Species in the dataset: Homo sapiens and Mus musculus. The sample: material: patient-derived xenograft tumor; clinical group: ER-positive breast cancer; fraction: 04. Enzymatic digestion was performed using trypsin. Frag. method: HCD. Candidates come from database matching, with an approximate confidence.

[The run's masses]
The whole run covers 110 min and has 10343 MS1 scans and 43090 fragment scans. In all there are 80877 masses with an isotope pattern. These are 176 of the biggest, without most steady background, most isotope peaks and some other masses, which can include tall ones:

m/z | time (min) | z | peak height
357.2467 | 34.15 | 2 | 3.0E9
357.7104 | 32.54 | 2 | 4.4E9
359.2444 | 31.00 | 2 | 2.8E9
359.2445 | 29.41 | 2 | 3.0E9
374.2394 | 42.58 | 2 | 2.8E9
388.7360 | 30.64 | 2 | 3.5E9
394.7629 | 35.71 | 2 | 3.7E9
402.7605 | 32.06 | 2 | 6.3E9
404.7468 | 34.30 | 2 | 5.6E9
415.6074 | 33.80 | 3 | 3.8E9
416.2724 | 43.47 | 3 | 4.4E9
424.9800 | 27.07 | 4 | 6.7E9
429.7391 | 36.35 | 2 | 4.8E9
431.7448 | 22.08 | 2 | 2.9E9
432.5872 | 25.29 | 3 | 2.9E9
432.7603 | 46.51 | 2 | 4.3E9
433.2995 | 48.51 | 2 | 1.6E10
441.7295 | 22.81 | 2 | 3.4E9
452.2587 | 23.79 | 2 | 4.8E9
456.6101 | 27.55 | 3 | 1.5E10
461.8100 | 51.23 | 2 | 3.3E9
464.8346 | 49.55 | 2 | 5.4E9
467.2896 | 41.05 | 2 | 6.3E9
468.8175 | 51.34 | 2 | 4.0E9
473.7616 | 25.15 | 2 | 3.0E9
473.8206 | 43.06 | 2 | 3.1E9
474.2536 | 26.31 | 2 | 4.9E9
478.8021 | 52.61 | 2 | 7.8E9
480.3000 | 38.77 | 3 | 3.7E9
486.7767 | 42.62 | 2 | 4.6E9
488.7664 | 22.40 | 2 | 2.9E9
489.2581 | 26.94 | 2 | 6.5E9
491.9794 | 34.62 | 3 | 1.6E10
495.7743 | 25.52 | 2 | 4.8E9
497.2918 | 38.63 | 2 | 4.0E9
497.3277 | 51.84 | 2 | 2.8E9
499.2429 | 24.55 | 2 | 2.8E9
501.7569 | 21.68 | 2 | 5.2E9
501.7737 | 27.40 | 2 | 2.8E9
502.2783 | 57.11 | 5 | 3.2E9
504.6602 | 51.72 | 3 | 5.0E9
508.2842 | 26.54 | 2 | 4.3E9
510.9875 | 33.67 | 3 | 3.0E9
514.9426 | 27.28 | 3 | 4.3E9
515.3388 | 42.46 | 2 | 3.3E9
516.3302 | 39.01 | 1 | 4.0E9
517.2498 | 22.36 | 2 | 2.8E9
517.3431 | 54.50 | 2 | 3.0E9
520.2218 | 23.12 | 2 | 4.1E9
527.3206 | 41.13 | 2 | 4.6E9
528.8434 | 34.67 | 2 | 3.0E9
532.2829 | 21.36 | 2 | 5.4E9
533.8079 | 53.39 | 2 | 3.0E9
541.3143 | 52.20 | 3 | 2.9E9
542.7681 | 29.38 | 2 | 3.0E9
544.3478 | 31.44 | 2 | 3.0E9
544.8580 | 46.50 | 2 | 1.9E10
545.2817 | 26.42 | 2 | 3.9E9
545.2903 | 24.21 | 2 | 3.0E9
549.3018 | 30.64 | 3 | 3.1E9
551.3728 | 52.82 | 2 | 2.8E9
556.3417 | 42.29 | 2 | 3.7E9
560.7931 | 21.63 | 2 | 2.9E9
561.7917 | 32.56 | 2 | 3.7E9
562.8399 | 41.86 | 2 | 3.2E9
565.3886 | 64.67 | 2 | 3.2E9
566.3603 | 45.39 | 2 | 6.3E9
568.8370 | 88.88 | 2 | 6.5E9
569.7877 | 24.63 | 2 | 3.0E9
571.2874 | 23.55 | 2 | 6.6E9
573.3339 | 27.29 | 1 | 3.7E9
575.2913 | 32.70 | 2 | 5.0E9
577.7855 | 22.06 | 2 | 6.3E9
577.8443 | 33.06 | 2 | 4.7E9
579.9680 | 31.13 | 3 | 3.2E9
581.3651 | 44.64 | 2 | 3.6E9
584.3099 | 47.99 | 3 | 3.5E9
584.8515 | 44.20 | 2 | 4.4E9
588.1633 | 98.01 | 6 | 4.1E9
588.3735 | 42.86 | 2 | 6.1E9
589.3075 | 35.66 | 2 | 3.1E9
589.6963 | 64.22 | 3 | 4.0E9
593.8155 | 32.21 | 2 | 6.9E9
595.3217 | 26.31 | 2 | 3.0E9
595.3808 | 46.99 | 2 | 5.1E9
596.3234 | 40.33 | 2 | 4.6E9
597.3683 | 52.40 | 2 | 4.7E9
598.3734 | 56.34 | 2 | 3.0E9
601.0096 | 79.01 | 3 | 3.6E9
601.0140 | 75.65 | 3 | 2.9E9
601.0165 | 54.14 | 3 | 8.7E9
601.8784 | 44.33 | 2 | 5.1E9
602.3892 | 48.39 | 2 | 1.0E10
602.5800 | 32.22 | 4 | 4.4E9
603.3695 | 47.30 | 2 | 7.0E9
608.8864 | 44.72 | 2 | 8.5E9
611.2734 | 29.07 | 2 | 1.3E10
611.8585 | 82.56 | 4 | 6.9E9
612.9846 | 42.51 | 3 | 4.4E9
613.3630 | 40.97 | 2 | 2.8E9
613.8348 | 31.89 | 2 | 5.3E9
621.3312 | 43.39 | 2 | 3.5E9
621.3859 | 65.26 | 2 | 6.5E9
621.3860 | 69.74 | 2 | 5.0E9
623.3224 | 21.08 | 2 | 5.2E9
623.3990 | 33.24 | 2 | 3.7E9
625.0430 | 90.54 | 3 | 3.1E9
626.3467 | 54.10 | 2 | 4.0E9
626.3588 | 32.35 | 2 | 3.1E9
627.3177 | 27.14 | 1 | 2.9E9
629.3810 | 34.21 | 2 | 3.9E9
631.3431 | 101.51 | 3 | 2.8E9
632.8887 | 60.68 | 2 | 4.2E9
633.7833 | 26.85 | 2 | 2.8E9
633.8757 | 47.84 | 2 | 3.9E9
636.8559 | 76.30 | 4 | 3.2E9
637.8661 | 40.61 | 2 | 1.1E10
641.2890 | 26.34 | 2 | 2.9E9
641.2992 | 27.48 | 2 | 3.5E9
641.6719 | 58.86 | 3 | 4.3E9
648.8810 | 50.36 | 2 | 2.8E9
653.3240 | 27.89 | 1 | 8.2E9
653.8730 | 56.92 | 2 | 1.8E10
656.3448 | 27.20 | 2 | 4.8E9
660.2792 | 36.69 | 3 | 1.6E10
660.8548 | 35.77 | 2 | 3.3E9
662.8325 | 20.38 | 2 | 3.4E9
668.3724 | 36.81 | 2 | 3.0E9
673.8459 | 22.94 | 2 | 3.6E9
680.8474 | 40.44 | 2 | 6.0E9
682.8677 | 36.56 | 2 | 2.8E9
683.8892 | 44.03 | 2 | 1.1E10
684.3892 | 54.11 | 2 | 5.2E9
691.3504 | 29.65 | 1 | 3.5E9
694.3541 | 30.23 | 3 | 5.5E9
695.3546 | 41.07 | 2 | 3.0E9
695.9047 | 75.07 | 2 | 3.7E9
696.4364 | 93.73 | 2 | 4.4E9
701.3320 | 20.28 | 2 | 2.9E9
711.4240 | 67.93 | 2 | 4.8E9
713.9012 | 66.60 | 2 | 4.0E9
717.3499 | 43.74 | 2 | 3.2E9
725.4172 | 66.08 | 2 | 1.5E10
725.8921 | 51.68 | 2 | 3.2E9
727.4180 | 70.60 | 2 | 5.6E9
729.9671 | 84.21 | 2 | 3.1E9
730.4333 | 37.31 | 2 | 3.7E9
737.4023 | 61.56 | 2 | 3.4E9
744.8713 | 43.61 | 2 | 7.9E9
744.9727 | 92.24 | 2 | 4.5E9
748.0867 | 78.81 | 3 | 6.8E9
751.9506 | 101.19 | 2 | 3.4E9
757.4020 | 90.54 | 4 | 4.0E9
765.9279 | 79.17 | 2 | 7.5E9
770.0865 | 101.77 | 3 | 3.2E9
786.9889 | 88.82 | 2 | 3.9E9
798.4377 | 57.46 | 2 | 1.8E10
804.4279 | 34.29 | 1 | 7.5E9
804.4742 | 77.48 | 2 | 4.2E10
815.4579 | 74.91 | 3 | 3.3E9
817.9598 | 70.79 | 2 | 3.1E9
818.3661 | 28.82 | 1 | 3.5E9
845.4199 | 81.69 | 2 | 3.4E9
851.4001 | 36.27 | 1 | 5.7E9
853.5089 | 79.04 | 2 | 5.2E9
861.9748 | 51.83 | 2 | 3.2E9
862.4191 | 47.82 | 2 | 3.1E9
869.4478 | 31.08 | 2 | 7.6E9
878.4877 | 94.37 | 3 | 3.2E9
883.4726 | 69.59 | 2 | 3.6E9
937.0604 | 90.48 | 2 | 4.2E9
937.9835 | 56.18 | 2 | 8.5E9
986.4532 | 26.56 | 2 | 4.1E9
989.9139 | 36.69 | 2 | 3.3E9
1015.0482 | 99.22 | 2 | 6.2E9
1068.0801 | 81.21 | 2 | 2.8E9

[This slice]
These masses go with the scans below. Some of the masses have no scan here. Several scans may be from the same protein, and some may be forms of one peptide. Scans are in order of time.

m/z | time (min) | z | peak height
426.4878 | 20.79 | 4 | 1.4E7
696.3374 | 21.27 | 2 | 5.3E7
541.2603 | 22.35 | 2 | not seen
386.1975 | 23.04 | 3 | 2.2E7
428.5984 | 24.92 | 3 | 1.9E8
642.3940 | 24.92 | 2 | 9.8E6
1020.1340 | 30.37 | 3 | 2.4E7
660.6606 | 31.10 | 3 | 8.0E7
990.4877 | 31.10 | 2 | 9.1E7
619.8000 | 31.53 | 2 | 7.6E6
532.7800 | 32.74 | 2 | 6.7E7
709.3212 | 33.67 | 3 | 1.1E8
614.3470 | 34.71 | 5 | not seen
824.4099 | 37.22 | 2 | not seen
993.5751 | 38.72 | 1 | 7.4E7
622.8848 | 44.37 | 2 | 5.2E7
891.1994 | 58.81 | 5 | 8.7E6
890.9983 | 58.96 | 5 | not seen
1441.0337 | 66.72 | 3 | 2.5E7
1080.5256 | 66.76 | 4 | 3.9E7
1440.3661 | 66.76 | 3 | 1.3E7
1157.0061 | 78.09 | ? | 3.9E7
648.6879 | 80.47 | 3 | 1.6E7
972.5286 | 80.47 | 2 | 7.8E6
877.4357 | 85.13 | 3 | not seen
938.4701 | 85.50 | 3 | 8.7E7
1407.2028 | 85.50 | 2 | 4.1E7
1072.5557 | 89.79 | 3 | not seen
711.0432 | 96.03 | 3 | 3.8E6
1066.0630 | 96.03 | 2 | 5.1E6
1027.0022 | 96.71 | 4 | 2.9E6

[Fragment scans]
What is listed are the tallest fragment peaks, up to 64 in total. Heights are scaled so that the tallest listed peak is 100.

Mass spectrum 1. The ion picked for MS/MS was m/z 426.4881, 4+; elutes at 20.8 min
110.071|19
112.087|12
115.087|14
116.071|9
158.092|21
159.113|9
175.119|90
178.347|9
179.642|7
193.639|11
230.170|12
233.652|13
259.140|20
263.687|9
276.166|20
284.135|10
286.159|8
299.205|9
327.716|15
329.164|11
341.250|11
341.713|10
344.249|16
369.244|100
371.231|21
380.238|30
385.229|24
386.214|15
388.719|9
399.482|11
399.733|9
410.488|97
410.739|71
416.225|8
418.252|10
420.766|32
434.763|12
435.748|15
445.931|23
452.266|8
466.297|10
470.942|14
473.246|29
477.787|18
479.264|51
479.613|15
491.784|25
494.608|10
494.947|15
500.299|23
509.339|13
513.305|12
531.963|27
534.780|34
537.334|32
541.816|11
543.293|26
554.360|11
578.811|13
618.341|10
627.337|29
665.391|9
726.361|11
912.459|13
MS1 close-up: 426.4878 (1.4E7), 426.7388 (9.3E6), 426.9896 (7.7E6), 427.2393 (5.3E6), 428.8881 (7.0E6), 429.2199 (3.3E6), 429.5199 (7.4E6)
Ranked matches: {"[+229.1629]-RPAQSVNR[+28.0313]GGM[+15.9949]TR": "85%"}
Protein: THO complex subunit 4 (ALYREF, Q86V81, Homo sapiens)
Ions assigned: 112.087 -> R-NH3 immonium; 158.092 -> y1-NH3; 175.119 -> y1; 193.639 -> b1++; 230.170 -> cleaved tag; 233.652 -> b2-NH3++; 259.140 -> y2-NH3; 276.166 -> y2; 341.713 -> b4++; 385.229 -> b5++; 410.488 -> precursor-CH4SO++++; 410.739 -> precursor-CH4SO++++ 13C; 416.225 -> y4-CH4SO; 434.763 -> b6++; 466.297 -> b2-NH3; 473.246 -> y5-CH4SO; 491.784 -> b7++; 537.334 -> b3-NH3; 554.360 -> b3; 665.391 -> b4-NH3

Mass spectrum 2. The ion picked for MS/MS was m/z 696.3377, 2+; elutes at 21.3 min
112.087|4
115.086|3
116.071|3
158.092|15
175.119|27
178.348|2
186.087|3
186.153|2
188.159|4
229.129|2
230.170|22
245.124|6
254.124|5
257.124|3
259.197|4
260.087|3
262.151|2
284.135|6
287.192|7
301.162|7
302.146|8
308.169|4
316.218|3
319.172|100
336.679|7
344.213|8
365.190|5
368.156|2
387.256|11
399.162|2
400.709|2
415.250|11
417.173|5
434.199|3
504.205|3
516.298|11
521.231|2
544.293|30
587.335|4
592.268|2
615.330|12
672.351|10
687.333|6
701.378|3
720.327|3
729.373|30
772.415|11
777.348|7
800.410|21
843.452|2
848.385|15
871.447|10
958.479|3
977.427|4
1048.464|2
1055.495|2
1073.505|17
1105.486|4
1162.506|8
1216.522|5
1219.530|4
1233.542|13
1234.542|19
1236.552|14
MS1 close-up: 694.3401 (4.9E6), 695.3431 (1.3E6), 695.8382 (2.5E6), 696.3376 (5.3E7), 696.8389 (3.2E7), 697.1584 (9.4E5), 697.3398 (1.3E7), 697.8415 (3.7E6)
Ranked matches: {"[+229.1629]-GGAEAGGAASDGSR": "99%"}
Protein: Junction-mediating and -regulatory protein (JMY, Q8N9B5, Homo sapiens)
Ions assigned: 112.087 -> R-NH3 immonium; 158.092 -> y1-NH3; 175.119 -> y1; 186.087 -> AGG internal; 230.170 -> cleaved tag; 245.124 -> y2-NH3; 257.124 -> AGGA internal; 259.197 -> a1; 260.087 -> SDG internal; 262.151 -> y2; 287.192 -> b1; 301.162 -> y3-H2O; 302.146 -> y3-NH3; 316.218 -> a2; 319.172 -> y3; 344.213 -> b2; 387.256 -> a3; 415.250 -> b3; 417.173 -> y4-NH3; 434.199 -> y4; 504.205 -> y5-NH3; 516.298 -> a4; 521.231 -> y5; 544.293 -> b4; 587.335 -> a5; 592.268 -> y6; 615.330 -> b5; 672.351 -> b6; 687.333 -> precursor-H2O++; 701.378 -> a7; 720.327 -> y8; 729.373 -> b7; 772.415 -> a8; 777.348 -> y9; 800.410 -> b8; 843.452 -> a9; 848.385 -> y10; 871.447 -> b9; 958.479 -> b10; 977.427 -> y11; 1048.464 -> y12; 1055.495 -> b11-H2O; 1073.505 -> b11; 1105.486 -> y13

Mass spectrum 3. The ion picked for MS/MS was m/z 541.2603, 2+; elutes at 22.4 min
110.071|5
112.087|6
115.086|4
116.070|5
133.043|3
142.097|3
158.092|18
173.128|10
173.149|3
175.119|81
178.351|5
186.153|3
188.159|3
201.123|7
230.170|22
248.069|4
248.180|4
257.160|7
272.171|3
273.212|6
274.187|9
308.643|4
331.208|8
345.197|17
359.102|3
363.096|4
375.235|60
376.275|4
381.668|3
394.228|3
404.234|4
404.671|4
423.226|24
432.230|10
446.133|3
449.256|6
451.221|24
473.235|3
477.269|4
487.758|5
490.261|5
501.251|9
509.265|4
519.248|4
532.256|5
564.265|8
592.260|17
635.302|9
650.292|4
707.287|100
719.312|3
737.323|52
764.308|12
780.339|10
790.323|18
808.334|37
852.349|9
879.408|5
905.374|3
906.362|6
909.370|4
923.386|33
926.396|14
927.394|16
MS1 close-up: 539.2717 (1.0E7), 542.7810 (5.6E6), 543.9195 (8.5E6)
Ranked matches: {"[+229.1629]-DSC[+57.0215]DTVR": "99%"}
Protein: Hsp70-binding protein 1 (Hspbp1, Q99P31, Mus musculus)
Ions assigned: 112.087 -> R-NH3 immonium; 133.043 -> C(cam) immonium; 158.092 -> y1-NH3; 173.128 -> TV-CO internal; 175.119 -> y1; 201.123 -> TV internal; 230.170 -> cleaved tag; 248.069 -> SC[+57.0215] internal; 257.160 -> y2-NH3; 274.187 -> y2; 345.197 -> b1; 363.096 -> SC[+57.0215]D internal; 375.235 -> y3; 404.234 -> a2; 432.230 -> b2; 473.235 -> y4-NH3; 490.261 -> y4; 532.256 -> precursor-H2O++; 564.265 -> a3; 592.260 -> b3; 650.292 -> y5; 707.287 -> b4; 719.312 -> y6-H2O; 737.323 -> y6; 780.339 -> a5; 790.323 -> b5-H2O; 808.334 -> b5

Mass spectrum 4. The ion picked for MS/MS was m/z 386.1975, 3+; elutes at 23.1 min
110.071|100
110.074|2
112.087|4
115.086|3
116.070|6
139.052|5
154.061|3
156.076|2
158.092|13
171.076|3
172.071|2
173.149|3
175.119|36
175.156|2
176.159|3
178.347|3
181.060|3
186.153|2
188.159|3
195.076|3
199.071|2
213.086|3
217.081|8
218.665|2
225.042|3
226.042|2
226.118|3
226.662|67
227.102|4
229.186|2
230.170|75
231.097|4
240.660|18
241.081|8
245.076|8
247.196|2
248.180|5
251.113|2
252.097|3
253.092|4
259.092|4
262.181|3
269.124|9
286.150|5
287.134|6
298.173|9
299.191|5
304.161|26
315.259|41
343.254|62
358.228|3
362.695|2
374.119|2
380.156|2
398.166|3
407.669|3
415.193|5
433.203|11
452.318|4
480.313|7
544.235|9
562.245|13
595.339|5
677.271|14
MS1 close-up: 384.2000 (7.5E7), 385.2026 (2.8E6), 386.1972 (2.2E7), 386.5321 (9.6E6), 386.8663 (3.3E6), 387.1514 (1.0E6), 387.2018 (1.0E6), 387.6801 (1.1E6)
Ranked matches: {"[+229.1629]-LHDEEER": "99%"}
Protein: Junction-mediating and -regulatory protein (JMY, Q8N9B5, Homo sapiens)
Ions assigned: 110.071 -> H immonium; 112.087 -> R-NH3 immonium; 158.092 -> y1-NH3; 175.119 -> y1; 217.081 -> DE-CO internal; 230.170 -> cleaved tag; 231.097 -> EE-CO internal; 240.660 -> b2++; 241.081 -> EE-H2O internal; 245.076 -> DE internal; 253.092 -> HD internal; 259.092 -> EE internal; 286.150 -> y2-H2O; 287.134 -> y2-NH3; 298.173 -> b3++; 304.161 -> y2; 315.259 -> a1; 343.254 -> b1; 362.695 -> b4++; 374.119 -> DEE internal; 407.669 -> y6++; 415.193 -> y3-H2O; 433.203 -> y3; 452.318 -> a2; 480.313 -> b2; 544.235 -> y4-H2O; 562.245 -> y4; 595.339 -> b3; 677.271 -> y5

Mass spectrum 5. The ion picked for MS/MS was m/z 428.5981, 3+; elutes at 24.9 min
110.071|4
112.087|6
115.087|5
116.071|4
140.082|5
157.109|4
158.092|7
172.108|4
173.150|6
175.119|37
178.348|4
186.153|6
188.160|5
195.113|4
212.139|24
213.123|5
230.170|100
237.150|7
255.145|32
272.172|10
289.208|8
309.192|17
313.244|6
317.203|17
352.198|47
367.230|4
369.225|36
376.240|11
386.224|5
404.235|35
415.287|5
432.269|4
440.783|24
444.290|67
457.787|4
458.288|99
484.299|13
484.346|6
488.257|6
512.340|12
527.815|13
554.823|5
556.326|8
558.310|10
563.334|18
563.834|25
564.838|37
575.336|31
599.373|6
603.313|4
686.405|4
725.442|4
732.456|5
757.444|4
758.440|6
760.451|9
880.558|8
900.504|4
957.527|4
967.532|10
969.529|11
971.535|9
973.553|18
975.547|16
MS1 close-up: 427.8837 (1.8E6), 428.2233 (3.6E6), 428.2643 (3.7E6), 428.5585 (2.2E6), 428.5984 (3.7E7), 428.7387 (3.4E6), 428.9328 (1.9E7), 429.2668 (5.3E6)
Ranked matches: {"[+229.1629]-SSPGK[+229.1629]PPR": "99%"}
Protein: Cystatin-C (CST3, P01034, Homo sapiens)
Ions assigned: 112.087 -> R-NH3 immonium; 157.109 -> y1-H2O; 158.092 -> y1-NH3; 175.119 -> y1; 195.113 -> PP internal; 230.170 -> cleaved tag; 255.145 -> y2-NH3; 272.172 -> y2; 289.208 -> a1; 317.203 -> b1; 352.198 -> y3-NH3; 369.225 -> y3; 376.240 -> a2; 386.224 -> b2-H2O; 404.235 -> b2; 415.287 -> GK[+229.1629] internal; 432.269 -> y6-NH3++; 440.783 -> y6++; 458.288 -> b5++; 484.299 -> y7++; 512.340 -> PGK[+229.1629] internal; 558.310 -> b4; 599.373 -> SPGK[+229.1629] internal; 880.558 -> y6

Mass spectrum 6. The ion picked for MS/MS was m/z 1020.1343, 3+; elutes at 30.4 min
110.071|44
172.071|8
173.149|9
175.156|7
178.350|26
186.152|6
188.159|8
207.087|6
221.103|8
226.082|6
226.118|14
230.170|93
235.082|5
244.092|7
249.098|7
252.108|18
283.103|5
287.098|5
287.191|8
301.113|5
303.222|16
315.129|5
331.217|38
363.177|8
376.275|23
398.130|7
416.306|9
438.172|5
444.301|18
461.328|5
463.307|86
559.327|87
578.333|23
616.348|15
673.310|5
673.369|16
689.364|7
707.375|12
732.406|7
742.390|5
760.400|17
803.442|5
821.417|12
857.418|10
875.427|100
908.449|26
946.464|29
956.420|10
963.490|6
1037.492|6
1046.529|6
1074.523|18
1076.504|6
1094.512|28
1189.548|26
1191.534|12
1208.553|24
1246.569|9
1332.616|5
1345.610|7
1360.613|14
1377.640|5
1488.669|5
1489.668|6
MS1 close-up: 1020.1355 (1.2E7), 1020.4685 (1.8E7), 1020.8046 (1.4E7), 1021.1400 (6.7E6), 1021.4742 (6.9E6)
Ranked matches: {"[+229.1629]-TLN[+0.9840]GGSDAQDGNQPQHNGESNEDSK[+229.1629]": "99%"}
Protein: PC4 and SFRS1-interacting protein (PSIP1, O75475, Homo sapiens)
Ions assigned: 110.071 -> H immonium; 172.071 -> GN internal; 226.118 -> QP internal; 230.170 -> cleaved tag; 244.092 -> QD internal; 252.108 -> HN internal; 287.098 -> DGN internal; 301.113 -> QDG internal; 303.222 -> a1; 315.129 -> DAQ internal; 331.217 -> b1; 363.177 -> PQH internal; 376.275 -> y1; 416.306 -> a2; 438.172 -> HNGE internal; 444.301 -> b2; 463.307 -> y2; 559.327 -> b3; 578.333 -> y3; 616.348 -> b4; 673.310 -> y10++; 673.369 -> b5; 689.364 -> y4-H2O; 707.375 -> y4; 732.406 -> a6; 742.390 -> b6-H2O; 760.400 -> b6; 821.417 -> y5; 857.418 -> b7-H2O; 875.427 -> b7; 908.449 -> y6; 946.464 -> b8; 1037.492 -> y7; 1046.529 -> a9; 1074.523 -> b9; 1076.504 -> y8-H2O; 1094.512 -> y8; 1189.548 -> b10; 1191.534 -> y9-NH3; 1208.553 -> y9; 1246.569 -> b11; 1332.616 -> a12; 1345.610 -> y10; 1360.613 -> b12; 1488.669 -> b13; 1489.668 -> b13 13C

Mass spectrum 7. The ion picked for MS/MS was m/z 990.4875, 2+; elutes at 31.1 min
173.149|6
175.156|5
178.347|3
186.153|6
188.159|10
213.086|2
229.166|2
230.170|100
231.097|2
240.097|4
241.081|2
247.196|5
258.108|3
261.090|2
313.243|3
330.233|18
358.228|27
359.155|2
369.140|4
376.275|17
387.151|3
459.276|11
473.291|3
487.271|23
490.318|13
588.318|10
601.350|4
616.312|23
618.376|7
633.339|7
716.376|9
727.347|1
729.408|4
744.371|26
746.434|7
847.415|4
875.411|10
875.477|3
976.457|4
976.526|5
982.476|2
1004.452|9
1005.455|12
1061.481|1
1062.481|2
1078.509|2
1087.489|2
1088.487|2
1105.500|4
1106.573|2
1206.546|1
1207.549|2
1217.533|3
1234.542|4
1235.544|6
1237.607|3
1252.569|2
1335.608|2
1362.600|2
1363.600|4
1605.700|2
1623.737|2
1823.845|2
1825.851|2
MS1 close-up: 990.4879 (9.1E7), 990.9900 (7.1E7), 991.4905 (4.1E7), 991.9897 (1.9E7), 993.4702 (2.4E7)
Ranked matches: {"[+229.1629]-QEEQMETEQQNK[+229.1629]": "99%"}
Protein: PC4 and SFRS1-interacting protein (PSIP1, O75475, Homo sapiens)
Ions assigned: 213.086 -> ET-H2O internal; 230.170 -> cleaved tag; 231.097 -> ET internal; 240.097 -> EQ-H2O internal; 258.108 -> EQ internal; 261.090 -> ME internal; 330.233 -> a1; 358.228 -> b1; 359.155 -> TEQ internal; 369.140 -> EEQ-H2O internal; 376.275 -> y1; 387.151 -> EEQ internal; 459.276 -> a2; 473.291 -> y2-NH3; 487.271 -> b2; 490.318 -> y2; 588.318 -> a3; 601.350 -> y3-NH3; 616.312 -> b3; 618.376 -> y3; 716.376 -> a4; 727.347 -> b4-NH3; 729.408 -> y4-NH3; 744.371 -> b4; 746.434 -> y4; 847.415 -> a5; 875.411 -> b5; 875.477 -> y5; 976.457 -> a6; 976.526 -> y6; 1004.452 -> b6; 1005.455 -> b6 13C; 1087.489 -> b7-H2O; 1088.487 -> b7-H2O 13C; 1105.500 -> b7; 1206.546 -> a8; 1234.542 -> b8; 1362.600 -> b9

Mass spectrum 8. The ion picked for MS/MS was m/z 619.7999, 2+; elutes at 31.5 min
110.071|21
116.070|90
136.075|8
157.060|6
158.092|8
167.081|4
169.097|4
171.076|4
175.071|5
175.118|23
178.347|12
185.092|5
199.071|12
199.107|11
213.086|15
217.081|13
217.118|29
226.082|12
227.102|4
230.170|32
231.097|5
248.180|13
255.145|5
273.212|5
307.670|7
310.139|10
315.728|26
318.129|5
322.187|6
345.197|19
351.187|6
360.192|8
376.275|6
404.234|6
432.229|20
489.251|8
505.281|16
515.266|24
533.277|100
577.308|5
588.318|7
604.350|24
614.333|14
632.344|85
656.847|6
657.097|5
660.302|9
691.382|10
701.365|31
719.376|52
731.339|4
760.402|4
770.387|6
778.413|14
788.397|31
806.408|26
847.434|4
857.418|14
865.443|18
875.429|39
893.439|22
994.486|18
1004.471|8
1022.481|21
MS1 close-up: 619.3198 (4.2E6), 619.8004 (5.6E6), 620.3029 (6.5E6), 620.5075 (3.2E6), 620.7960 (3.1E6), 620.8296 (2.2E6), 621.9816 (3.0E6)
Ranked matches: {"[+229.1629]-DSTVSSSETP": "99%"}
Protein: FAS-associated death domain protein (Fadd, Q61160, Mus musculus)
Ions assigned: 116.070 -> y1; 157.060 -> SS-H2O internal; 175.071 -> SS internal; 199.071 -> SE-H2O internal; 199.107 -> y2-H2O; 213.086 -> ET-H2O internal; 217.081 -> SE internal; 217.118 -> y2; 230.170 -> cleaved tag; 231.097 -> ET internal; 318.129 -> SET internal; 345.197 -> b1; 404.234 -> a2; 432.229 -> b2; 505.281 -> a3; 515.266 -> b3-H2O; 533.277 -> b3; 604.350 -> a4; 614.333 -> b4-H2O; 632.344 -> b4; 691.382 -> a5; 701.365 -> b5-H2O; 719.376 -> b5; 778.413 -> a6; 788.397 -> b6-H2O; 806.408 -> b6; 865.443 -> a7; 875.429 -> b7-H2O; 893.439 -> b7; 994.486 -> a8; 1004.471 -> b8-H2O; 1022.481 -> b8

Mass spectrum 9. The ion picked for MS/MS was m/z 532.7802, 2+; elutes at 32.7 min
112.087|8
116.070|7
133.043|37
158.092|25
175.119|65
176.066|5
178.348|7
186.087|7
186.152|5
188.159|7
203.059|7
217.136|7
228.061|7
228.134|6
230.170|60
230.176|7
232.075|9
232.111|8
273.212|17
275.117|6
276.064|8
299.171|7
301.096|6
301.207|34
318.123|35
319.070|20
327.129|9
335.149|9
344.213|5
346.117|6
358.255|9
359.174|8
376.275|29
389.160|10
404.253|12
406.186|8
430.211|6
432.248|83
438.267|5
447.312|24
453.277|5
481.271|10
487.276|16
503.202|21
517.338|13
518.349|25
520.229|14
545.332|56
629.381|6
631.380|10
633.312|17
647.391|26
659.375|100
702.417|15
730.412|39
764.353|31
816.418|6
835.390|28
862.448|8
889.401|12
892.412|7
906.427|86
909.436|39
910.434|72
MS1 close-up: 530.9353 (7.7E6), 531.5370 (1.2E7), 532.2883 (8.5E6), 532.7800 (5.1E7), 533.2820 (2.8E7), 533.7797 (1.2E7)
Ranked matches: {"[+229.1629]-AMINAC[+57.0215]R": "99%"}
Protein: Oxysterol-binding protein 1 (OSBP, P22059, Homo sapiens) (or a close relative)
Ions assigned: 112.087 -> R-NH3 immonium; 133.043 -> C(cam) immonium; 158.092 -> y1-NH3; 175.119 -> y1; 186.087 -> NA internal; 228.134 -> IN internal; 230.170 -> cleaved tag; 232.075 -> AC[+57.0215] internal; 273.212 -> a1; 299.171 -> INA internal; 301.207 -> b1; 318.123 -> y2-NH3; 335.149 -> y2; 346.117 -> NAC[+57.0215] internal; 359.174 -> MIN internal; 389.160 -> y3-NH3; 404.253 -> a2; 406.186 -> y3; 430.211 -> MINA internal; 432.248 -> b2; 503.202 -> y4-NH3; 517.338 -> a3; 520.229 -> y4; 545.332 -> b3; 631.380 -> a4; 633.312 -> y5; 659.375 -> b4; 702.417 -> a5; 730.412 -> b5; 764.353 -> y6

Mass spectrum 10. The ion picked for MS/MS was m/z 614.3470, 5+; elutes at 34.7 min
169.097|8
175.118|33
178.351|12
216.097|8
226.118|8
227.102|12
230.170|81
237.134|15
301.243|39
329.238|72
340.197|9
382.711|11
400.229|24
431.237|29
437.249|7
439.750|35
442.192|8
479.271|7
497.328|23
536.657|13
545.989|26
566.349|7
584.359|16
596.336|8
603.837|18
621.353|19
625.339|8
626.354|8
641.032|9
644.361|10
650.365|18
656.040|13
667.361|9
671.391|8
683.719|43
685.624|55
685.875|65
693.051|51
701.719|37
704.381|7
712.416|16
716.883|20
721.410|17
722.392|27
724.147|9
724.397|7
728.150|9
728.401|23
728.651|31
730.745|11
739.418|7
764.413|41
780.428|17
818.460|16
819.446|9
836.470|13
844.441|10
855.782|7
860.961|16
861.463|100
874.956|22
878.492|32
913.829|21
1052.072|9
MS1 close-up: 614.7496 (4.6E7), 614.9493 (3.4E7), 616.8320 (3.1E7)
Ranked matches: {"[+229.1629]-VPASQPRPESK[+229.1629]PESQIPPQRPQR": "99%"}
Protein: Ras GTPase-activating protein-binding protein 1 (G3BP1, Q13283, Homo sapiens)
Ions assigned: 169.097 -> PA internal; 175.118 -> y1; 216.097 -> SQ internal; 226.118 -> QP internal; 227.102 -> PE internal; 230.170 -> cleaved tag; 301.243 -> a1; 329.238 -> b1; 382.711 -> y6-NH3++; 400.229 -> y3; 431.237 -> y7-NH3++; 439.750 -> y7++; 442.192 -> PESQ internal; 479.271 -> QPRP internal; 497.328 -> b3; 545.989 -> b11+++; 566.349 -> b4-H2O; 584.359 -> b4; 596.336 -> b9++; 603.837 -> y10++; 621.353 -> b13+++; 626.354 -> y14+++; 650.365 -> b14+++; 667.361 -> y5-NH3; 671.391 -> PESK[+229.1629] internal; 693.051 -> b15+++; 701.719 -> y16+++; 704.381 -> PPQRPQ internal; 712.416 -> b5; 716.883 -> y12++; 730.745 -> b16+++; 764.413 -> y6-NH3; 861.463 -> y7-NH3; 878.492 -> y7; 913.829 -> y22+++; 1052.072 -> y16++

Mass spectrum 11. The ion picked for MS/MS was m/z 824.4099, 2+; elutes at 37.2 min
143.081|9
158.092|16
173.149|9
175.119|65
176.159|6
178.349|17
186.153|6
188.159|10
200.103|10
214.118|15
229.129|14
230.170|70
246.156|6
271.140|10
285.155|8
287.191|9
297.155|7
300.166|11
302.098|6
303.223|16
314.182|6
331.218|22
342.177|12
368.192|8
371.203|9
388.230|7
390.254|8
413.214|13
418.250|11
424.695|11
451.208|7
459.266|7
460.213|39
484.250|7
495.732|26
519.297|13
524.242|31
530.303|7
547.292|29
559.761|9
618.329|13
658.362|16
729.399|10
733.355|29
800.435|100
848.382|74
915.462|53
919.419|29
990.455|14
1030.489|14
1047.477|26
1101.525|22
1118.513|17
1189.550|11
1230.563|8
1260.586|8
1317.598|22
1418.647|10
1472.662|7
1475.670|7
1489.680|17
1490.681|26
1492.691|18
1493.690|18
Ranked matches: {"[+229.1629]-TSEADDAAGAAAAAAR": "99%"}
Protein: Junction-mediating and -regulatory protein (JMY, Q8N9B5, Homo sapiens)
Ions assigned: 143.081 -> AA internal; 158.092 -> y1-NH3; 175.119 -> y1; 200.103 -> AAG internal; 214.118 -> AAA internal; 229.129 -> y2-NH3; 230.170 -> cleaved tag; 246.156 -> y2; 271.140 -> AAGA internal; 285.155 -> AAAA internal; 300.166 -> y3-NH3; 302.098 -> ADD internal; 303.223 -> a1; 331.218 -> b1; 371.203 -> y4-NH3; 388.230 -> y4; 390.254 -> a2; 418.250 -> b2; 459.266 -> y5; 519.297 -> a3; 530.303 -> y6; 547.292 -> b3; 618.329 -> b4; 658.362 -> y8; 729.399 -> y9; 733.355 -> b5; 800.435 -> y10; 848.382 -> b6; 915.462 -> y11; 919.419 -> b7; 990.455 -> b8; 1030.489 -> y12; 1047.477 -> b9; 1101.525 -> y13; 1118.513 -> b10; 1189.550 -> b11; 1230.563 -> y14; 1260.586 -> b12; 1317.598 -> y15

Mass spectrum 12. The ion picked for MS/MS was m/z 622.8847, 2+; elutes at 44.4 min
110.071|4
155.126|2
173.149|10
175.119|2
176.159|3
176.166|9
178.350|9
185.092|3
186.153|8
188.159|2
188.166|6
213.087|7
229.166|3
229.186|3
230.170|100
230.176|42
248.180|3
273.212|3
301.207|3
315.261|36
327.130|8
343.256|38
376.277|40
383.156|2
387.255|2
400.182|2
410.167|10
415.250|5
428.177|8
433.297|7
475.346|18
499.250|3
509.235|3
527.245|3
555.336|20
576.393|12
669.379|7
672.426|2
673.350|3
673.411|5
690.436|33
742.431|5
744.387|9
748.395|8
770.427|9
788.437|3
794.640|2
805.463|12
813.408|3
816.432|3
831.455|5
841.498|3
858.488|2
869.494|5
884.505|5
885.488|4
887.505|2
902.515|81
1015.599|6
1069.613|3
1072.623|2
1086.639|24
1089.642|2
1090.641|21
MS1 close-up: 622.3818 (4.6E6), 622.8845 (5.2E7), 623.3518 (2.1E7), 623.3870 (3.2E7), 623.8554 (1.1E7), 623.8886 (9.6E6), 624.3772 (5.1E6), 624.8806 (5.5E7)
Ranked matches: {"[+229.1629]-LPDNTVK[+229.1629]": "99%"}
Protein: Ladinin-1 (LAD1, O00515, Homo sapiens)
Ions assigned: 185.092 -> PD-CO internal; 213.087 -> PD internal; 230.170 -> cleaved tag; 315.261 -> a1; 327.130 -> PDN internal; 343.256 -> b1; 376.277 -> y1; 428.177 -> PDNT internal; 475.346 -> y2; 527.245 -> PDNTV internal; 555.336 -> b3; 576.393 -> y3; 669.379 -> b4; 672.426 -> y4-H2O; 673.411 -> y4-NH3; 690.436 -> y4; 742.431 -> a5; 770.427 -> b5; 788.437 -> y5-NH3; 805.463 -> y5; 841.498 -> a6; 869.494 -> b6; 884.505 -> y6-H2O; 885.488 -> y6-NH3; 902.515 -> y6

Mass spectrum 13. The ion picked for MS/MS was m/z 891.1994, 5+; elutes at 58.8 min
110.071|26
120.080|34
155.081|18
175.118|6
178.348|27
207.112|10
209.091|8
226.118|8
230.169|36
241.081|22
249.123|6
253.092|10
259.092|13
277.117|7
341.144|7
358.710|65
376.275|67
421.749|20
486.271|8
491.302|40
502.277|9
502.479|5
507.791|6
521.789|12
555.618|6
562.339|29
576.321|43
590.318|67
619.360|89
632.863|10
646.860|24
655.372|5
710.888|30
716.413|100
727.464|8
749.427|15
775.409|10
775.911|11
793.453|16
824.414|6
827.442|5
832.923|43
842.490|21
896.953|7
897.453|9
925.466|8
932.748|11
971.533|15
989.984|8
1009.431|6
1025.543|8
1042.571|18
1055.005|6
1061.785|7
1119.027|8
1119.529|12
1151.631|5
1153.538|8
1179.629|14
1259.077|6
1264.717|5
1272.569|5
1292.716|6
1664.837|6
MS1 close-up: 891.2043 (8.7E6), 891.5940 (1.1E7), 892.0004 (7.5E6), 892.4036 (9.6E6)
Ranked matches: {"[+229.1629]-LLRDDEAHLQEDQGEEEC[+57.0215]FHDC[+57.0215]SASFEEEPGADK[+229.1629] at M+1": "99%"}
Protein: Tetratricopeptide repeat protein 1 (TTC1, Q99614, Homo sapiens)
Ions assigned: 110.071 -> H immonium; 120.080 -> F immonium; 155.081 -> PG internal; 226.118 -> PGA internal; 230.169 -> cleaved tag; 241.081 -> EE-H2O internal; 249.123 -> FE-CO internal; 253.092 -> HD internal; 259.092 -> EE internal; 277.117 -> FE internal; 341.144 -> PGAD internal; 358.710 -> y5++; 376.275 -> y1; 421.749 -> b5++; 486.271 -> b6++; 491.302 -> y2; 521.789 -> b7++; 555.618 -> b12+++; 562.339 -> y3; 590.318 -> b8++; 619.360 -> y4; 646.860 -> b9++; 710.888 -> b10++; 716.413 -> y5; 727.464 -> b4; 775.409 -> b11++; 775.911 -> b11++ 13C; 824.414 -> b12-NH3++; 827.442 -> y6-H2O; 832.923 -> b12++; 842.490 -> b5; 896.953 -> b13++; 897.453 -> b13++ 13C; 925.466 -> b14++; 932.748 -> b21+++; 971.533 -> b6; 989.984 -> b15++; 1025.543 -> b7-NH3; 1042.571 -> b7; 1119.027 -> b17++; 1119.529 -> b17++ 13C; 1151.631 -> a8; 1179.629 -> b8; 1264.717 -> a9; 1272.569 -> b19++; 1292.716 -> b9; 1664.837 -> b12

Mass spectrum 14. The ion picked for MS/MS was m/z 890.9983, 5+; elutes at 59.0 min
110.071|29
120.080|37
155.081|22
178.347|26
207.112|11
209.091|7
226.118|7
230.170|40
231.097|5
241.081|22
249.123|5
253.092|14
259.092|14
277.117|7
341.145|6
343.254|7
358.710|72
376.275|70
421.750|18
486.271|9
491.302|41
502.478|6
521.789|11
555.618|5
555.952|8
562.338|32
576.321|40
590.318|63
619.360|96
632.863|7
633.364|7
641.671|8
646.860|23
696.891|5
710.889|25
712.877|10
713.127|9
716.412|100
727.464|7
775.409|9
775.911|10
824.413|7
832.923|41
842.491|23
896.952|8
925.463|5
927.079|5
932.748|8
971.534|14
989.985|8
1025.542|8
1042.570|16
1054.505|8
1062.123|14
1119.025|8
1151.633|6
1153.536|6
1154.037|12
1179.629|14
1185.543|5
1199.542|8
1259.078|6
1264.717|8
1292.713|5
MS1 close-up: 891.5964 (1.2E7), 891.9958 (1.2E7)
Ranked matches: {"[+229.1629]-LLRDDEAHLQEDQGEEEC[+57.0215]FHDC[+57.0215]SASFEEEPGADK[+229.1629]": "99%"}
Protein: Tetratricopeptide repeat protein 1 (TTC1, Q99614, Homo sapiens)
Ions assigned: 110.071 -> H immonium; 120.080 -> F immonium; 155.081 -> PG internal; 226.118 -> PGA internal; 230.170 -> cleaved tag; 231.097 -> EE-CO internal; 241.081 -> EE-H2O internal; 249.123 -> FE-CO internal; 253.092 -> HD internal; 259.092 -> EE internal; 277.117 -> FE internal; 341.145 -> PGAD internal; 343.254 -> b1; 358.710 -> y5++; 376.275 -> y1; 421.750 -> b5++; 486.271 -> b6++; 491.302 -> y2; 521.789 -> b7++; 555.618 -> b12+++; 555.952 -> b12+++ 13C; 562.338 -> y3; 590.318 -> b8++; 619.360 -> y4; 646.860 -> b9++; 710.889 -> b10++; 716.412 -> y5; 727.464 -> b4; 775.409 -> b11++; 775.911 -> b11++ 13C; 824.413 -> b12-NH3++; 832.923 -> b12++; 842.491 -> b5; 896.952 -> b13++; 925.463 -> b14++; 932.748 -> b21+++; 971.534 -> b6; 989.985 -> b15++; 1025.542 -> b7-NH3; 1042.570 -> b7; 1054.505 -> b16++; 1119.025 -> b17++; 1151.633 -> a8; 1179.629 -> b8; 1264.717 -> a9; 1292.713 -> b9

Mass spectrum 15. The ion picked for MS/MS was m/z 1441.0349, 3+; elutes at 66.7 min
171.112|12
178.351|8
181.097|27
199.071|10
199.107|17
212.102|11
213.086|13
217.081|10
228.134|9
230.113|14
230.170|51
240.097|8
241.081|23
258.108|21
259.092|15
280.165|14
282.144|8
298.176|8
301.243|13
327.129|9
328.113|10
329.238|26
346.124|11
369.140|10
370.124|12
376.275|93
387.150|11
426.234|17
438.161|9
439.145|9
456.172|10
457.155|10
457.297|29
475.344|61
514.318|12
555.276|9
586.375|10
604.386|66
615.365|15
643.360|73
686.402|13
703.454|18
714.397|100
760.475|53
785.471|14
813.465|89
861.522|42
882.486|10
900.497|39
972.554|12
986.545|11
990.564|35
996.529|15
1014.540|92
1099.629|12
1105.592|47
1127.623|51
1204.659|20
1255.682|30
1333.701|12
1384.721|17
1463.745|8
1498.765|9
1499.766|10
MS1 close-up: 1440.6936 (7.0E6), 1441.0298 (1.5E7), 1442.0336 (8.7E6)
Ranked matches: {"[+229.1629]-VQGEAVSNIQENTQTPTVQEESEEEEVDETGVEVK[+229.1629] at M+2": "95%"}
Protein: Nascent polypeptide-associated complex subunit alpha (NACA, Q13765, Homo sapiens)
Ions assigned: 171.112 -> AV internal; 181.097 -> TP-H2O internal; 199.071 -> ES-H2O internal; 199.107 -> TP internal; 212.102 -> TQ-H2O internal; 217.081 -> ES internal; 228.134 -> NI internal; 230.113 -> TQ internal; 230.170 -> cleaved tag; 240.097 -> QE-H2O internal; 241.081 -> EE-H2O internal; 258.108 -> QE internal; 259.092 -> EE internal; 280.165 -> PTV-H2O internal; 298.176 -> PTV internal; 301.243 -> a1; 328.113 -> EES-H2O internal; 329.238 -> b1; 346.124 -> EES internal; 369.140 -> QEE-H2O internal; 376.275 -> y1; 387.150 -> QEE internal; 426.234 -> PTVQ internal; 457.297 -> b2; 475.344 -> y2; 514.318 -> b3; 555.276 -> PTVQE internal; 586.375 -> y3-H2O; 604.386 -> y3; 615.365 -> a4; 643.360 -> b4; 686.402 -> a5; 703.454 -> y4; 714.397 -> b5; 760.475 -> y5; 785.471 -> a6; 813.465 -> b6; 861.522 -> y6; 882.486 -> b7-H2O; 900.497 -> b7; 972.554 -> y7-H2O; 986.545 -> a8; 990.564 -> y7; 996.529 -> b8-H2O; 1014.540 -> b8; 1099.629 -> a9; 1105.592 -> y8; 1127.623 -> b9; 1204.659 -> y9; 1255.682 -> b10; 1333.701 -> y10; 1384.721 -> b11; 1498.765 -> b12; 1499.766 -> b12 13C

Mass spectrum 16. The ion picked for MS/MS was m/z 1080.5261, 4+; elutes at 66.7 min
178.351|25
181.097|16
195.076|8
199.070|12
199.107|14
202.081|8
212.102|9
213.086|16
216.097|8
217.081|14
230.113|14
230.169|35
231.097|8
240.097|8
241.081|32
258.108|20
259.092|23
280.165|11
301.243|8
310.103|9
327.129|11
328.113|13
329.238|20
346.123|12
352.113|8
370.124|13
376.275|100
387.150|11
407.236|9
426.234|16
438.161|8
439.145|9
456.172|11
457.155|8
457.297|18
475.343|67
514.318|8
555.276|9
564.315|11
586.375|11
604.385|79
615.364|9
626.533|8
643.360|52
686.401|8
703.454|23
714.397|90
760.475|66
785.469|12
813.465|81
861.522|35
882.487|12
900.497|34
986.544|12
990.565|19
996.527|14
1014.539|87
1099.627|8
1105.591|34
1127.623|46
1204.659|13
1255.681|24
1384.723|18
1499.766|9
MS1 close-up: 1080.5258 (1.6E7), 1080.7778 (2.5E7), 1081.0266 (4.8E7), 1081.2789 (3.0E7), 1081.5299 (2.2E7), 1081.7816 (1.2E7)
Ranked matches: {"[+229.1629]-VQGEAVSNIQENTQTPTVQEESEEEEVDETGVEVK[+229.1629]": "99%"}
Protein: Nascent polypeptide-associated complex subunit alpha (NACA, Q13765, Homo sapiens)
Ions assigned: 181.097 -> TP-H2O internal; 199.070 -> ES-H2O internal; 199.107 -> TP internal; 202.081 -> SN internal; 212.102 -> TQ-H2O internal; 213.086 -> ET-H2O internal; 216.097 -> NT internal; 217.081 -> ES internal; 230.113 -> TQ internal; 230.169 -> cleaved tag; 231.097 -> ET internal; 240.097 -> QE-H2O internal; 241.081 -> EE-H2O internal; 258.108 -> QE internal; 259.092 -> EE internal; 301.243 -> a1; 328.113 -> EES-H2O internal; 329.238 -> b1; 346.123 -> EES internal; 376.275 -> y1; 387.150 -> QEE internal; 426.234 -> PTVQ internal; 457.297 -> b2; 475.343 -> y2; 514.318 -> b3; 555.276 -> PTVQE internal; 586.375 -> y3-H2O; 604.385 -> y3; 615.364 -> a4; 643.360 -> b4; 686.401 -> a5; 703.454 -> y4; 714.397 -> b5; 760.475 -> y5; 785.469 -> a6; 813.465 -> b6; 861.522 -> y6; 882.487 -> b7-H2O; 900.497 -> b7; 986.544 -> a8; 990.565 -> y7; 996.527 -> b8-H2O; 1014.539 -> b8; 1099.627 -> a9; 1105.591 -> y8; 1127.623 -> b9; 1204.659 -> y9; 1255.681 -> b10; 1384.723 -> b11

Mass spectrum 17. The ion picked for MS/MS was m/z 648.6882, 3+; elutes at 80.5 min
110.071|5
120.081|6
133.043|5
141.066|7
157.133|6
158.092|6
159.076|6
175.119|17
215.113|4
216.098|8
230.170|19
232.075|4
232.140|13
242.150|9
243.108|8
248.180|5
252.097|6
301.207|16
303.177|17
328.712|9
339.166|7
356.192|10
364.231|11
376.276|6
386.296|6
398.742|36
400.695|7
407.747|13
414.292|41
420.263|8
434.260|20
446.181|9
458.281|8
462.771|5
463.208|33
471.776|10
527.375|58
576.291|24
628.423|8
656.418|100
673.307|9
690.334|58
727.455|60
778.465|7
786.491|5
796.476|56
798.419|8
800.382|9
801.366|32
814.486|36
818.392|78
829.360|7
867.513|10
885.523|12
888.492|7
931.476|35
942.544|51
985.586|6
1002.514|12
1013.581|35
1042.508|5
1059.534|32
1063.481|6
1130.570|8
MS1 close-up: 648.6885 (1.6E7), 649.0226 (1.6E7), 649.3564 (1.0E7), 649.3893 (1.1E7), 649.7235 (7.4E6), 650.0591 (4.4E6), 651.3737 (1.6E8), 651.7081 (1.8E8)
Ranked matches: {"[+229.1629]-AILEASAGAIQNLC[+57.0215]AGR": "99%"}
Protein: Catenin delta-1 (CTNND1, O60716, Homo sapiens)
Ions assigned: 133.043 -> C(cam) immonium; 141.066 -> AS-H2O internal; 158.092 -> y1-NH3; 159.076 -> AS internal; 175.119 -> y1; 215.113 -> y2-NH3; 216.098 -> SAG internal; 230.170 -> cleaved tag; 232.075 -> C[+57.0215]A internal; 232.140 -> y2; 242.150 -> IQ internal; 243.108 -> QN internal; 301.207 -> b1; 303.177 -> y3; 356.192 -> IQN internal; 386.296 -> a2; 414.292 -> b2; 446.181 -> y4-NH3; 463.208 -> y4; 527.375 -> b3; 576.291 -> y5; 628.423 -> a4; 656.418 -> b4; 673.307 -> y6-NH3; 690.334 -> y6; 727.455 -> b5; 786.491 -> a6; 796.476 -> b6-H2O; 801.366 -> y7-NH3; 814.486 -> b6; 818.392 -> y7; 867.513 -> b7-H2O; 885.523 -> b7; 931.476 -> y8; 942.544 -> b8; 985.586 -> a9; 1002.514 -> y9; 1013.581 -> b9; 1042.508 -> y10-NH3; 1059.534 -> y10; 1130.570 -> y11

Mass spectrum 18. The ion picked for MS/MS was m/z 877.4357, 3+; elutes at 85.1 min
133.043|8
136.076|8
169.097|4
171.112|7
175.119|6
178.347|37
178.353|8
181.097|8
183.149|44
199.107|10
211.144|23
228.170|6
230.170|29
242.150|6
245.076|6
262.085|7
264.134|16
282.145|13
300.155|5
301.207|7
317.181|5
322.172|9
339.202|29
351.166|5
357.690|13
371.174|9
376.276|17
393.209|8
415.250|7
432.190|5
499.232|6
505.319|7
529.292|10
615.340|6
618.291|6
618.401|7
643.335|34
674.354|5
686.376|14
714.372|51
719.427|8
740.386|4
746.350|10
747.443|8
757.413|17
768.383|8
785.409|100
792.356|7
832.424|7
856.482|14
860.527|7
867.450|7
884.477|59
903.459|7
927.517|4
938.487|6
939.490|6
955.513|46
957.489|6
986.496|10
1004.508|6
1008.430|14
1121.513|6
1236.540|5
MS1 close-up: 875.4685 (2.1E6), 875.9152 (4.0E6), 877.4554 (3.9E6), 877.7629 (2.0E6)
Ranked matches: {"[+229.1629]-ASDDSSSELDEEYLIELEK[+229.1629]": "90%"}
Protein: Tetratricopeptide repeat protein 1 (Ttc1, Q91Z38, Mus musculus)
Ions assigned: 136.076 -> Y immonium; 230.170 -> cleaved tag; 301.207 -> b1; 376.276 -> y1; 505.319 -> y2; 618.291 -> b4; 618.401 -> y3; 747.443 -> y4; 792.356 -> b6; 860.527 -> y5; 867.450 -> y12-H2O++; 1008.430 -> b8; 1121.513 -> b9; 1236.540 -> b10

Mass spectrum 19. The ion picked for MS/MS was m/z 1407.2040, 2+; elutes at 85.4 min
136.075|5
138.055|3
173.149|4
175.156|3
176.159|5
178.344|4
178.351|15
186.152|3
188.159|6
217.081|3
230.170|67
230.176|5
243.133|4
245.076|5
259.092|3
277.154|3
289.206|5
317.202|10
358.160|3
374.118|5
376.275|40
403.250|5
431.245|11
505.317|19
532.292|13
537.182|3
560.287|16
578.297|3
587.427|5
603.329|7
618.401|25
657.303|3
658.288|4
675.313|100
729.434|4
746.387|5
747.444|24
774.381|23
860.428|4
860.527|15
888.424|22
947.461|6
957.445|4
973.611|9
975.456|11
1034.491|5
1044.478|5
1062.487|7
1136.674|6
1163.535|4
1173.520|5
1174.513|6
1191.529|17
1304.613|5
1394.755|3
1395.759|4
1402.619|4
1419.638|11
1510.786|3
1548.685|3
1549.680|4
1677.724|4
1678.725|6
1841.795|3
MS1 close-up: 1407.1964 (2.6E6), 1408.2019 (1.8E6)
Ranked matches: {"[+229.1629]-SNEDVNSSELDEEYLIELEK[+229.1629]": "99%"}
Protein: Tetratricopeptide repeat protein 1 (TTC1, Q99614, Homo sapiens)
Ions assigned: 136.075 -> Y immonium; 217.081 -> SE internal; 230.170 -> cleaved tag; 243.133 -> EL internal; 245.076 -> ED internal; 259.092 -> EE internal; 277.154 -> YL internal; 289.206 -> a1; 317.202 -> b1; 358.160 -> ELD internal; 374.118 -> DEE internal; 376.275 -> y1; 403.250 -> a2; 431.245 -> b2; 505.317 -> y2; 532.292 -> a3; 537.182 -> DEEY internal; 560.287 -> b3; 618.401 -> y3; 657.303 -> b4-H2O; 658.288 -> b4-NH3; 675.313 -> b4; 729.434 -> y4-H2O; 746.387 -> y10-H2O++; 747.444 -> y4; 774.381 -> b5; 860.428 -> a6; 860.527 -> y5; 888.424 -> b6; 947.461 -> a7; 957.445 -> b7-H2O; 973.611 -> y6; 975.456 -> b7; 1034.491 -> a8; 1044.478 -> b8-H2O; 1062.487 -> b8; 1136.674 -> y7; 1163.535 -> a9; 1173.520 -> b9-H2O; 1174.513 -> b9-NH3; 1191.529 -> b9; 1304.613 -> b10; 1394.755 -> y9; 1395.759 -> y9 13C; 1402.619 -> b11-NH3; 1419.638 -> b11; 1548.685 -> b12; 1549.680 -> b12 13C; 1677.724 -> b13; 1678.725 -> b13 13C

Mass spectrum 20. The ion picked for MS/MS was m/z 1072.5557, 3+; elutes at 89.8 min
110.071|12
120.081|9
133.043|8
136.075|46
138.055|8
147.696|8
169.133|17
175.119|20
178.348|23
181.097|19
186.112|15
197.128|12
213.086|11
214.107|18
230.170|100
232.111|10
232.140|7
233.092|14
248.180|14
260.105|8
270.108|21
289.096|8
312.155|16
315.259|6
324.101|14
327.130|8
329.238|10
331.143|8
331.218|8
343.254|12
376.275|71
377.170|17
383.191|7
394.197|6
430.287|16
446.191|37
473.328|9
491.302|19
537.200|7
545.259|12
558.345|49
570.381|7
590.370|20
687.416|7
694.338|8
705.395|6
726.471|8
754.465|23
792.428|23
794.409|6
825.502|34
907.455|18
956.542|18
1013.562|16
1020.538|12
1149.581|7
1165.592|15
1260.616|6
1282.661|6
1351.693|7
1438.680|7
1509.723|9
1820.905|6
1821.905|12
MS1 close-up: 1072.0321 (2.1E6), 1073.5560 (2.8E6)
Ranked matches: {"[+229.1629]-TVQPVAMGPDGLPVDASSVSNNYIQTLGR": "99%"}
Protein: Catenin delta-1 (CTNND1, O60716, Homo sapiens)
Ions assigned: 136.075 -> Y immonium; 175.119 -> y1; 230.170 -> cleaved tag; 232.140 -> y2; 260.105 -> AMG internal; 270.108 -> GPD internal; 312.155 -> PVD internal; 327.130 -> GPDG internal; 331.218 -> b1; 383.191 -> PDGL internal; 430.287 -> b2; 558.345 -> b3; 687.416 -> y6; 726.471 -> a5; 754.465 -> b5; 825.502 -> b6; 956.542 -> b7; 1013.562 -> b8; 1165.592 -> y10; 1282.661 -> b11; 1351.693 -> y12; 1820.905 -> y17; 1821.905 -> y17 13C

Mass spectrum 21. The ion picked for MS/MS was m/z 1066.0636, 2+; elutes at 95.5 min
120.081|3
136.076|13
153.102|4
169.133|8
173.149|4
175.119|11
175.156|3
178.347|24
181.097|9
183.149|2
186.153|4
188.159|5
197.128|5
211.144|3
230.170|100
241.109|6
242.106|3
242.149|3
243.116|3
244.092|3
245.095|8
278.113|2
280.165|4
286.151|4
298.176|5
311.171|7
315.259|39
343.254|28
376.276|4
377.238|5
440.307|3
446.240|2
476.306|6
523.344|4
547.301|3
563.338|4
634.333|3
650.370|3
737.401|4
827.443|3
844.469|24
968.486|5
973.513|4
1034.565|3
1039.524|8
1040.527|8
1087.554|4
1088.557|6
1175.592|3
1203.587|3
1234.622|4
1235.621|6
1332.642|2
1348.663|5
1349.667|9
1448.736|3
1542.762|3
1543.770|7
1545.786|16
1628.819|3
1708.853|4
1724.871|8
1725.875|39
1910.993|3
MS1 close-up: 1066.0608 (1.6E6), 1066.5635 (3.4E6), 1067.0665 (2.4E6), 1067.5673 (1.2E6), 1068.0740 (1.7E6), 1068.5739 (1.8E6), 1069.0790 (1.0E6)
Ranked matches: {"[+229.1629]-IPM[+15.9949]PVNFNEPLSMLQR": "99%"}
Protein: Oxysterol-binding protein 1 (OSBP, P22059, Homo sapiens) (or a close relative)
Ions assigned: 120.081 -> F immonium; 175.119 -> y1; 230.170 -> cleaved tag; 280.165 -> PLS-H2O internal; 286.151 -> y2-NH3; 298.176 -> PLS internal; 311.171 -> PVN internal; 315.259 -> a1; 343.254 -> b1; 440.307 -> b2; 523.344 -> b3-CH4SO; 547.301 -> y4; 634.333 -> y5; 827.443 -> y7-NH3; 844.469 -> y7; 973.513 -> y8; 1087.554 -> y9; 1234.622 -> y10; 1348.663 -> y11; 1349.667 -> y11 13C; 1724.871 -> y15-CH4SO

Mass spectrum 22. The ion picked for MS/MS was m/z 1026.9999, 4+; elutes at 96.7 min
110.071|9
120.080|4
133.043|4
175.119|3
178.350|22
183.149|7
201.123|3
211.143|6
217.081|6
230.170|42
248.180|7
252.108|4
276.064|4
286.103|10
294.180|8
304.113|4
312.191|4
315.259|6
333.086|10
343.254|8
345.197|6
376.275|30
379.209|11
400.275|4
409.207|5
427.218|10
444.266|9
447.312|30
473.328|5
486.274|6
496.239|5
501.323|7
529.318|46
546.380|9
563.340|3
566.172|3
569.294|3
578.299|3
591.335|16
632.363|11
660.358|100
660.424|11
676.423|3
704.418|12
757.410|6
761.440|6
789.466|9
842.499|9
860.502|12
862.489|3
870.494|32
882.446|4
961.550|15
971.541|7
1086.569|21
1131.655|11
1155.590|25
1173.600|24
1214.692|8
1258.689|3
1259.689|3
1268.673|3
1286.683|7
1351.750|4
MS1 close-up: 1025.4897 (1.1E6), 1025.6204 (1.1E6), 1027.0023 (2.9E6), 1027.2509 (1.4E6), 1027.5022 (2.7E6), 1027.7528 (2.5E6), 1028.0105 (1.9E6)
Ranked matches: {"[+229.1629]-IGEMPLTDSILC[+57.0215]DGLTDAFHNC[+57.0215]HM[+15.9949]GITAENVAK[+229.1629]": "99%"}
Protein: Acetyl-CoA acetyltransferase, cytosolic (ACAT2, Q9BWD1, Homo sapiens)
Ions assigned: 110.071 -> H immonium; 120.080 -> F immonium; 133.043 -> C(cam) immonium; 183.149 -> PL-CO internal; 201.123 -> SI internal; 211.143 -> PL internal; 217.081 -> TD internal; 230.170 -> cleaved tag; 252.108 -> HN internal; 276.064 -> C[+57.0215]D internal; 286.103 -> TDS-H2O internal; 294.180 -> PLT-H2O internal; 304.113 -> TDS internal; 312.191 -> PLT internal; 315.259 -> a1; 333.086 -> C[+57.0215]DG internal; 343.254 -> b1; 376.275 -> y1; 400.275 -> b2; 427.218 -> PLTD internal; 447.312 -> y2; 501.323 -> a3; 529.318 -> b3; 546.380 -> y3; 632.363 -> a4; 660.358 -> b4; 660.424 -> y4; 757.410 -> b5; 789.466 -> y5; 842.499 -> y6-H2O; 860.502 -> y6; 870.494 -> b6; 961.550 -> y7; 971.541 -> b7; 1086.569 -> b8; 1131.655 -> y9; 1155.590 -> b9-H2O; 1173.600 -> b9; 1214.692 -> y10-CH4SO; 1258.689 -> a10; 1259.689 -> a10 13C; 1268.673 -> b10-H2O; 1286.683 -> b10; 1351.750 -> y11-CH4SO

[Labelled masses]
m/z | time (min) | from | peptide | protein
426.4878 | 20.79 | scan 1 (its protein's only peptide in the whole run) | [+229.1629]-RPAQSVNR[+28.0313]GGM[+15.9949]TR | ALYREF (rests on one peptide)
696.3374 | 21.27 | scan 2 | [+229.1629]-GGAEAGGAASDGSR | JMY
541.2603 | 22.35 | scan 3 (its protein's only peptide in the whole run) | [+229.1629]-DSC[+57.0215]DTVR | Hspbp1 (rests on one peptide)
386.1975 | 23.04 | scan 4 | [+229.1629]-LHDEEER | JMY
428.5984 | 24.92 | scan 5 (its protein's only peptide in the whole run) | [+229.1629]-SSPGK[+229.1629]PPR | CST3 (rests on one peptide)
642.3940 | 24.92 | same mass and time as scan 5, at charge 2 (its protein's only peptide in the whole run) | [+229.1629]-SSPGK[+229.1629]PPR | CST3 (rests on one peptide)
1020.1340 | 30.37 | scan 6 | [+229.1629]-TLN[+0.9840]GGSDAQDGNQPQHNGESNEDSK[+229.1629] | PSIP1
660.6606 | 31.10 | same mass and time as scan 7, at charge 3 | [+229.1629]-QEEQMETEQQNK[+229.1629] | PSIP1
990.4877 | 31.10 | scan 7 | [+229.1629]-QEEQMETEQQNK[+229.1629] | PSIP1
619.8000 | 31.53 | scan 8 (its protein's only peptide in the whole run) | [+229.1629]-DSTVSSSETP | Fadd (rests on one peptide)
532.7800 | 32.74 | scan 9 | [+229.1629]-AMINAC[+57.0215]R | OSBP (or a close relative)
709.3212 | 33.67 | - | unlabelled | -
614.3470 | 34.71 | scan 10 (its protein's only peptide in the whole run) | [+229.1629]-VPASQPRPESK[+229.1629]PESQIPPQRPQR | G3BP1 (rests on one peptide)
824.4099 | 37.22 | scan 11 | [+229.1629]-TSEADDAAGAAAAAAR | JMY
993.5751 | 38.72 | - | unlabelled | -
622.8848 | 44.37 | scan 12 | [+229.1629]-LPDNTVK[+229.1629] | LAD1
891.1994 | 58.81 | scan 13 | [+229.1629]-LLRDDEAHLQEDQGEEEC[+57.0215]FHDC[+57.0215]SASFEEEPGADK[+229.1629] at M+1 | TTC1
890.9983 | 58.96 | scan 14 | [+229.1629]-LLRDDEAHLQEDQGEEEC[+57.0215]FHDC[+57.0215]SASFEEEPGADK[+229.1629] | TTC1
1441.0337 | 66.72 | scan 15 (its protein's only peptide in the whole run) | [+229.1629]-VQGEAVSNIQENTQTPTVQEESEEEEVDETGVEVK[+229.1629] at M+2 | NACA (rests on one peptide)
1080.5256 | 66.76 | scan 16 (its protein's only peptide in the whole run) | [+229.1629]-VQGEAVSNIQENTQTPTVQEESEEEEVDETGVEVK[+229.1629] | NACA (rests on one peptide)
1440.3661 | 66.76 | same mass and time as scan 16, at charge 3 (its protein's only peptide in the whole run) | [+229.1629]-VQGEAVSNIQENTQTPTVQEESEEEEVDETGVEVK[+229.1629] | NACA (rests on one peptide)
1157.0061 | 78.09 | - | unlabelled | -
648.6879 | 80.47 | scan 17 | [+229.1629]-AILEASAGAIQNLC[+57.0215]AGR | CTNND1
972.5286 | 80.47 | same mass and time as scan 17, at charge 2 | [+229.1629]-AILEASAGAIQNLC[+57.0215]AGR | CTNND1
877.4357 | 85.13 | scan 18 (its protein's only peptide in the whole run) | [+229.1629]-ASDDSSSELDEEYLIELEK[+229.1629] | Ttc1 (rests on one peptide)
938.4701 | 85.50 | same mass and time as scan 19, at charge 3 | [+229.1629]-SNEDVNSSELDEEYLIELEK[+229.1629] | TTC1
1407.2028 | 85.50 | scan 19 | [+229.1629]-SNEDVNSSELDEEYLIELEK[+229.1629] | TTC1
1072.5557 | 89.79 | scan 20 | [+229.1629]-TVQPVAMGPDGLPVDASSVSNNYIQTLGR | CTNND1
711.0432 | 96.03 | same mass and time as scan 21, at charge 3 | [+229.1629]-IPM[+15.9949]PVNFNEPLSMLQR | OSBP (or a close relative)
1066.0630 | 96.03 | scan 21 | [+229.1629]-IPM[+15.9949]PVNFNEPLSMLQR | OSBP (or a close relative)
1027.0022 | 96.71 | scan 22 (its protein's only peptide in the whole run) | [+229.1629]-IGEMPLTDSILC[+57.0215]DGLTDAFHNC[+57.0215]HM[+15.9949]GITAENVAK[+229.1629] | ACAT2 (rests on one peptide)

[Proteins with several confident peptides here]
- Scans 2, 4 and 11: 3 peptides of Junction-mediating and -regulatory protein (JMY, Q8N9B5, Homo sapiens). These scans cover residues 66-79, 154-169 and 661-667 of its 988 residues.
- Scans 6 and 7: 2 peptides of PC4 and SFRS1-interacting protein (PSIP1, O75475, Homo sapiens). These scans cover residues 318-329 and 477-501 of its 530 residues.
- Scans 9 and 21: 2 peptides of Oxysterol-binding protein 1 (OSBP, P22059, Homo sapiens). These scans cover residues 271-277 and 434-449 of its 807 residues. Each could also come from a close relative.
- Scans 13, 14 and 19: 2 peptides of Tetratricopeptide repeat protein 1 (TTC1, Q99614, Homo sapiens). These scans cover residues 45-78 and 83-102 of its 292 residues.
- Scans 17 and 20: 2 peptides of Catenin delta-1 (CTNND1, O60716, Homo sapiens). These scans cover residues 152-180 and 679-695 of its 968 residues.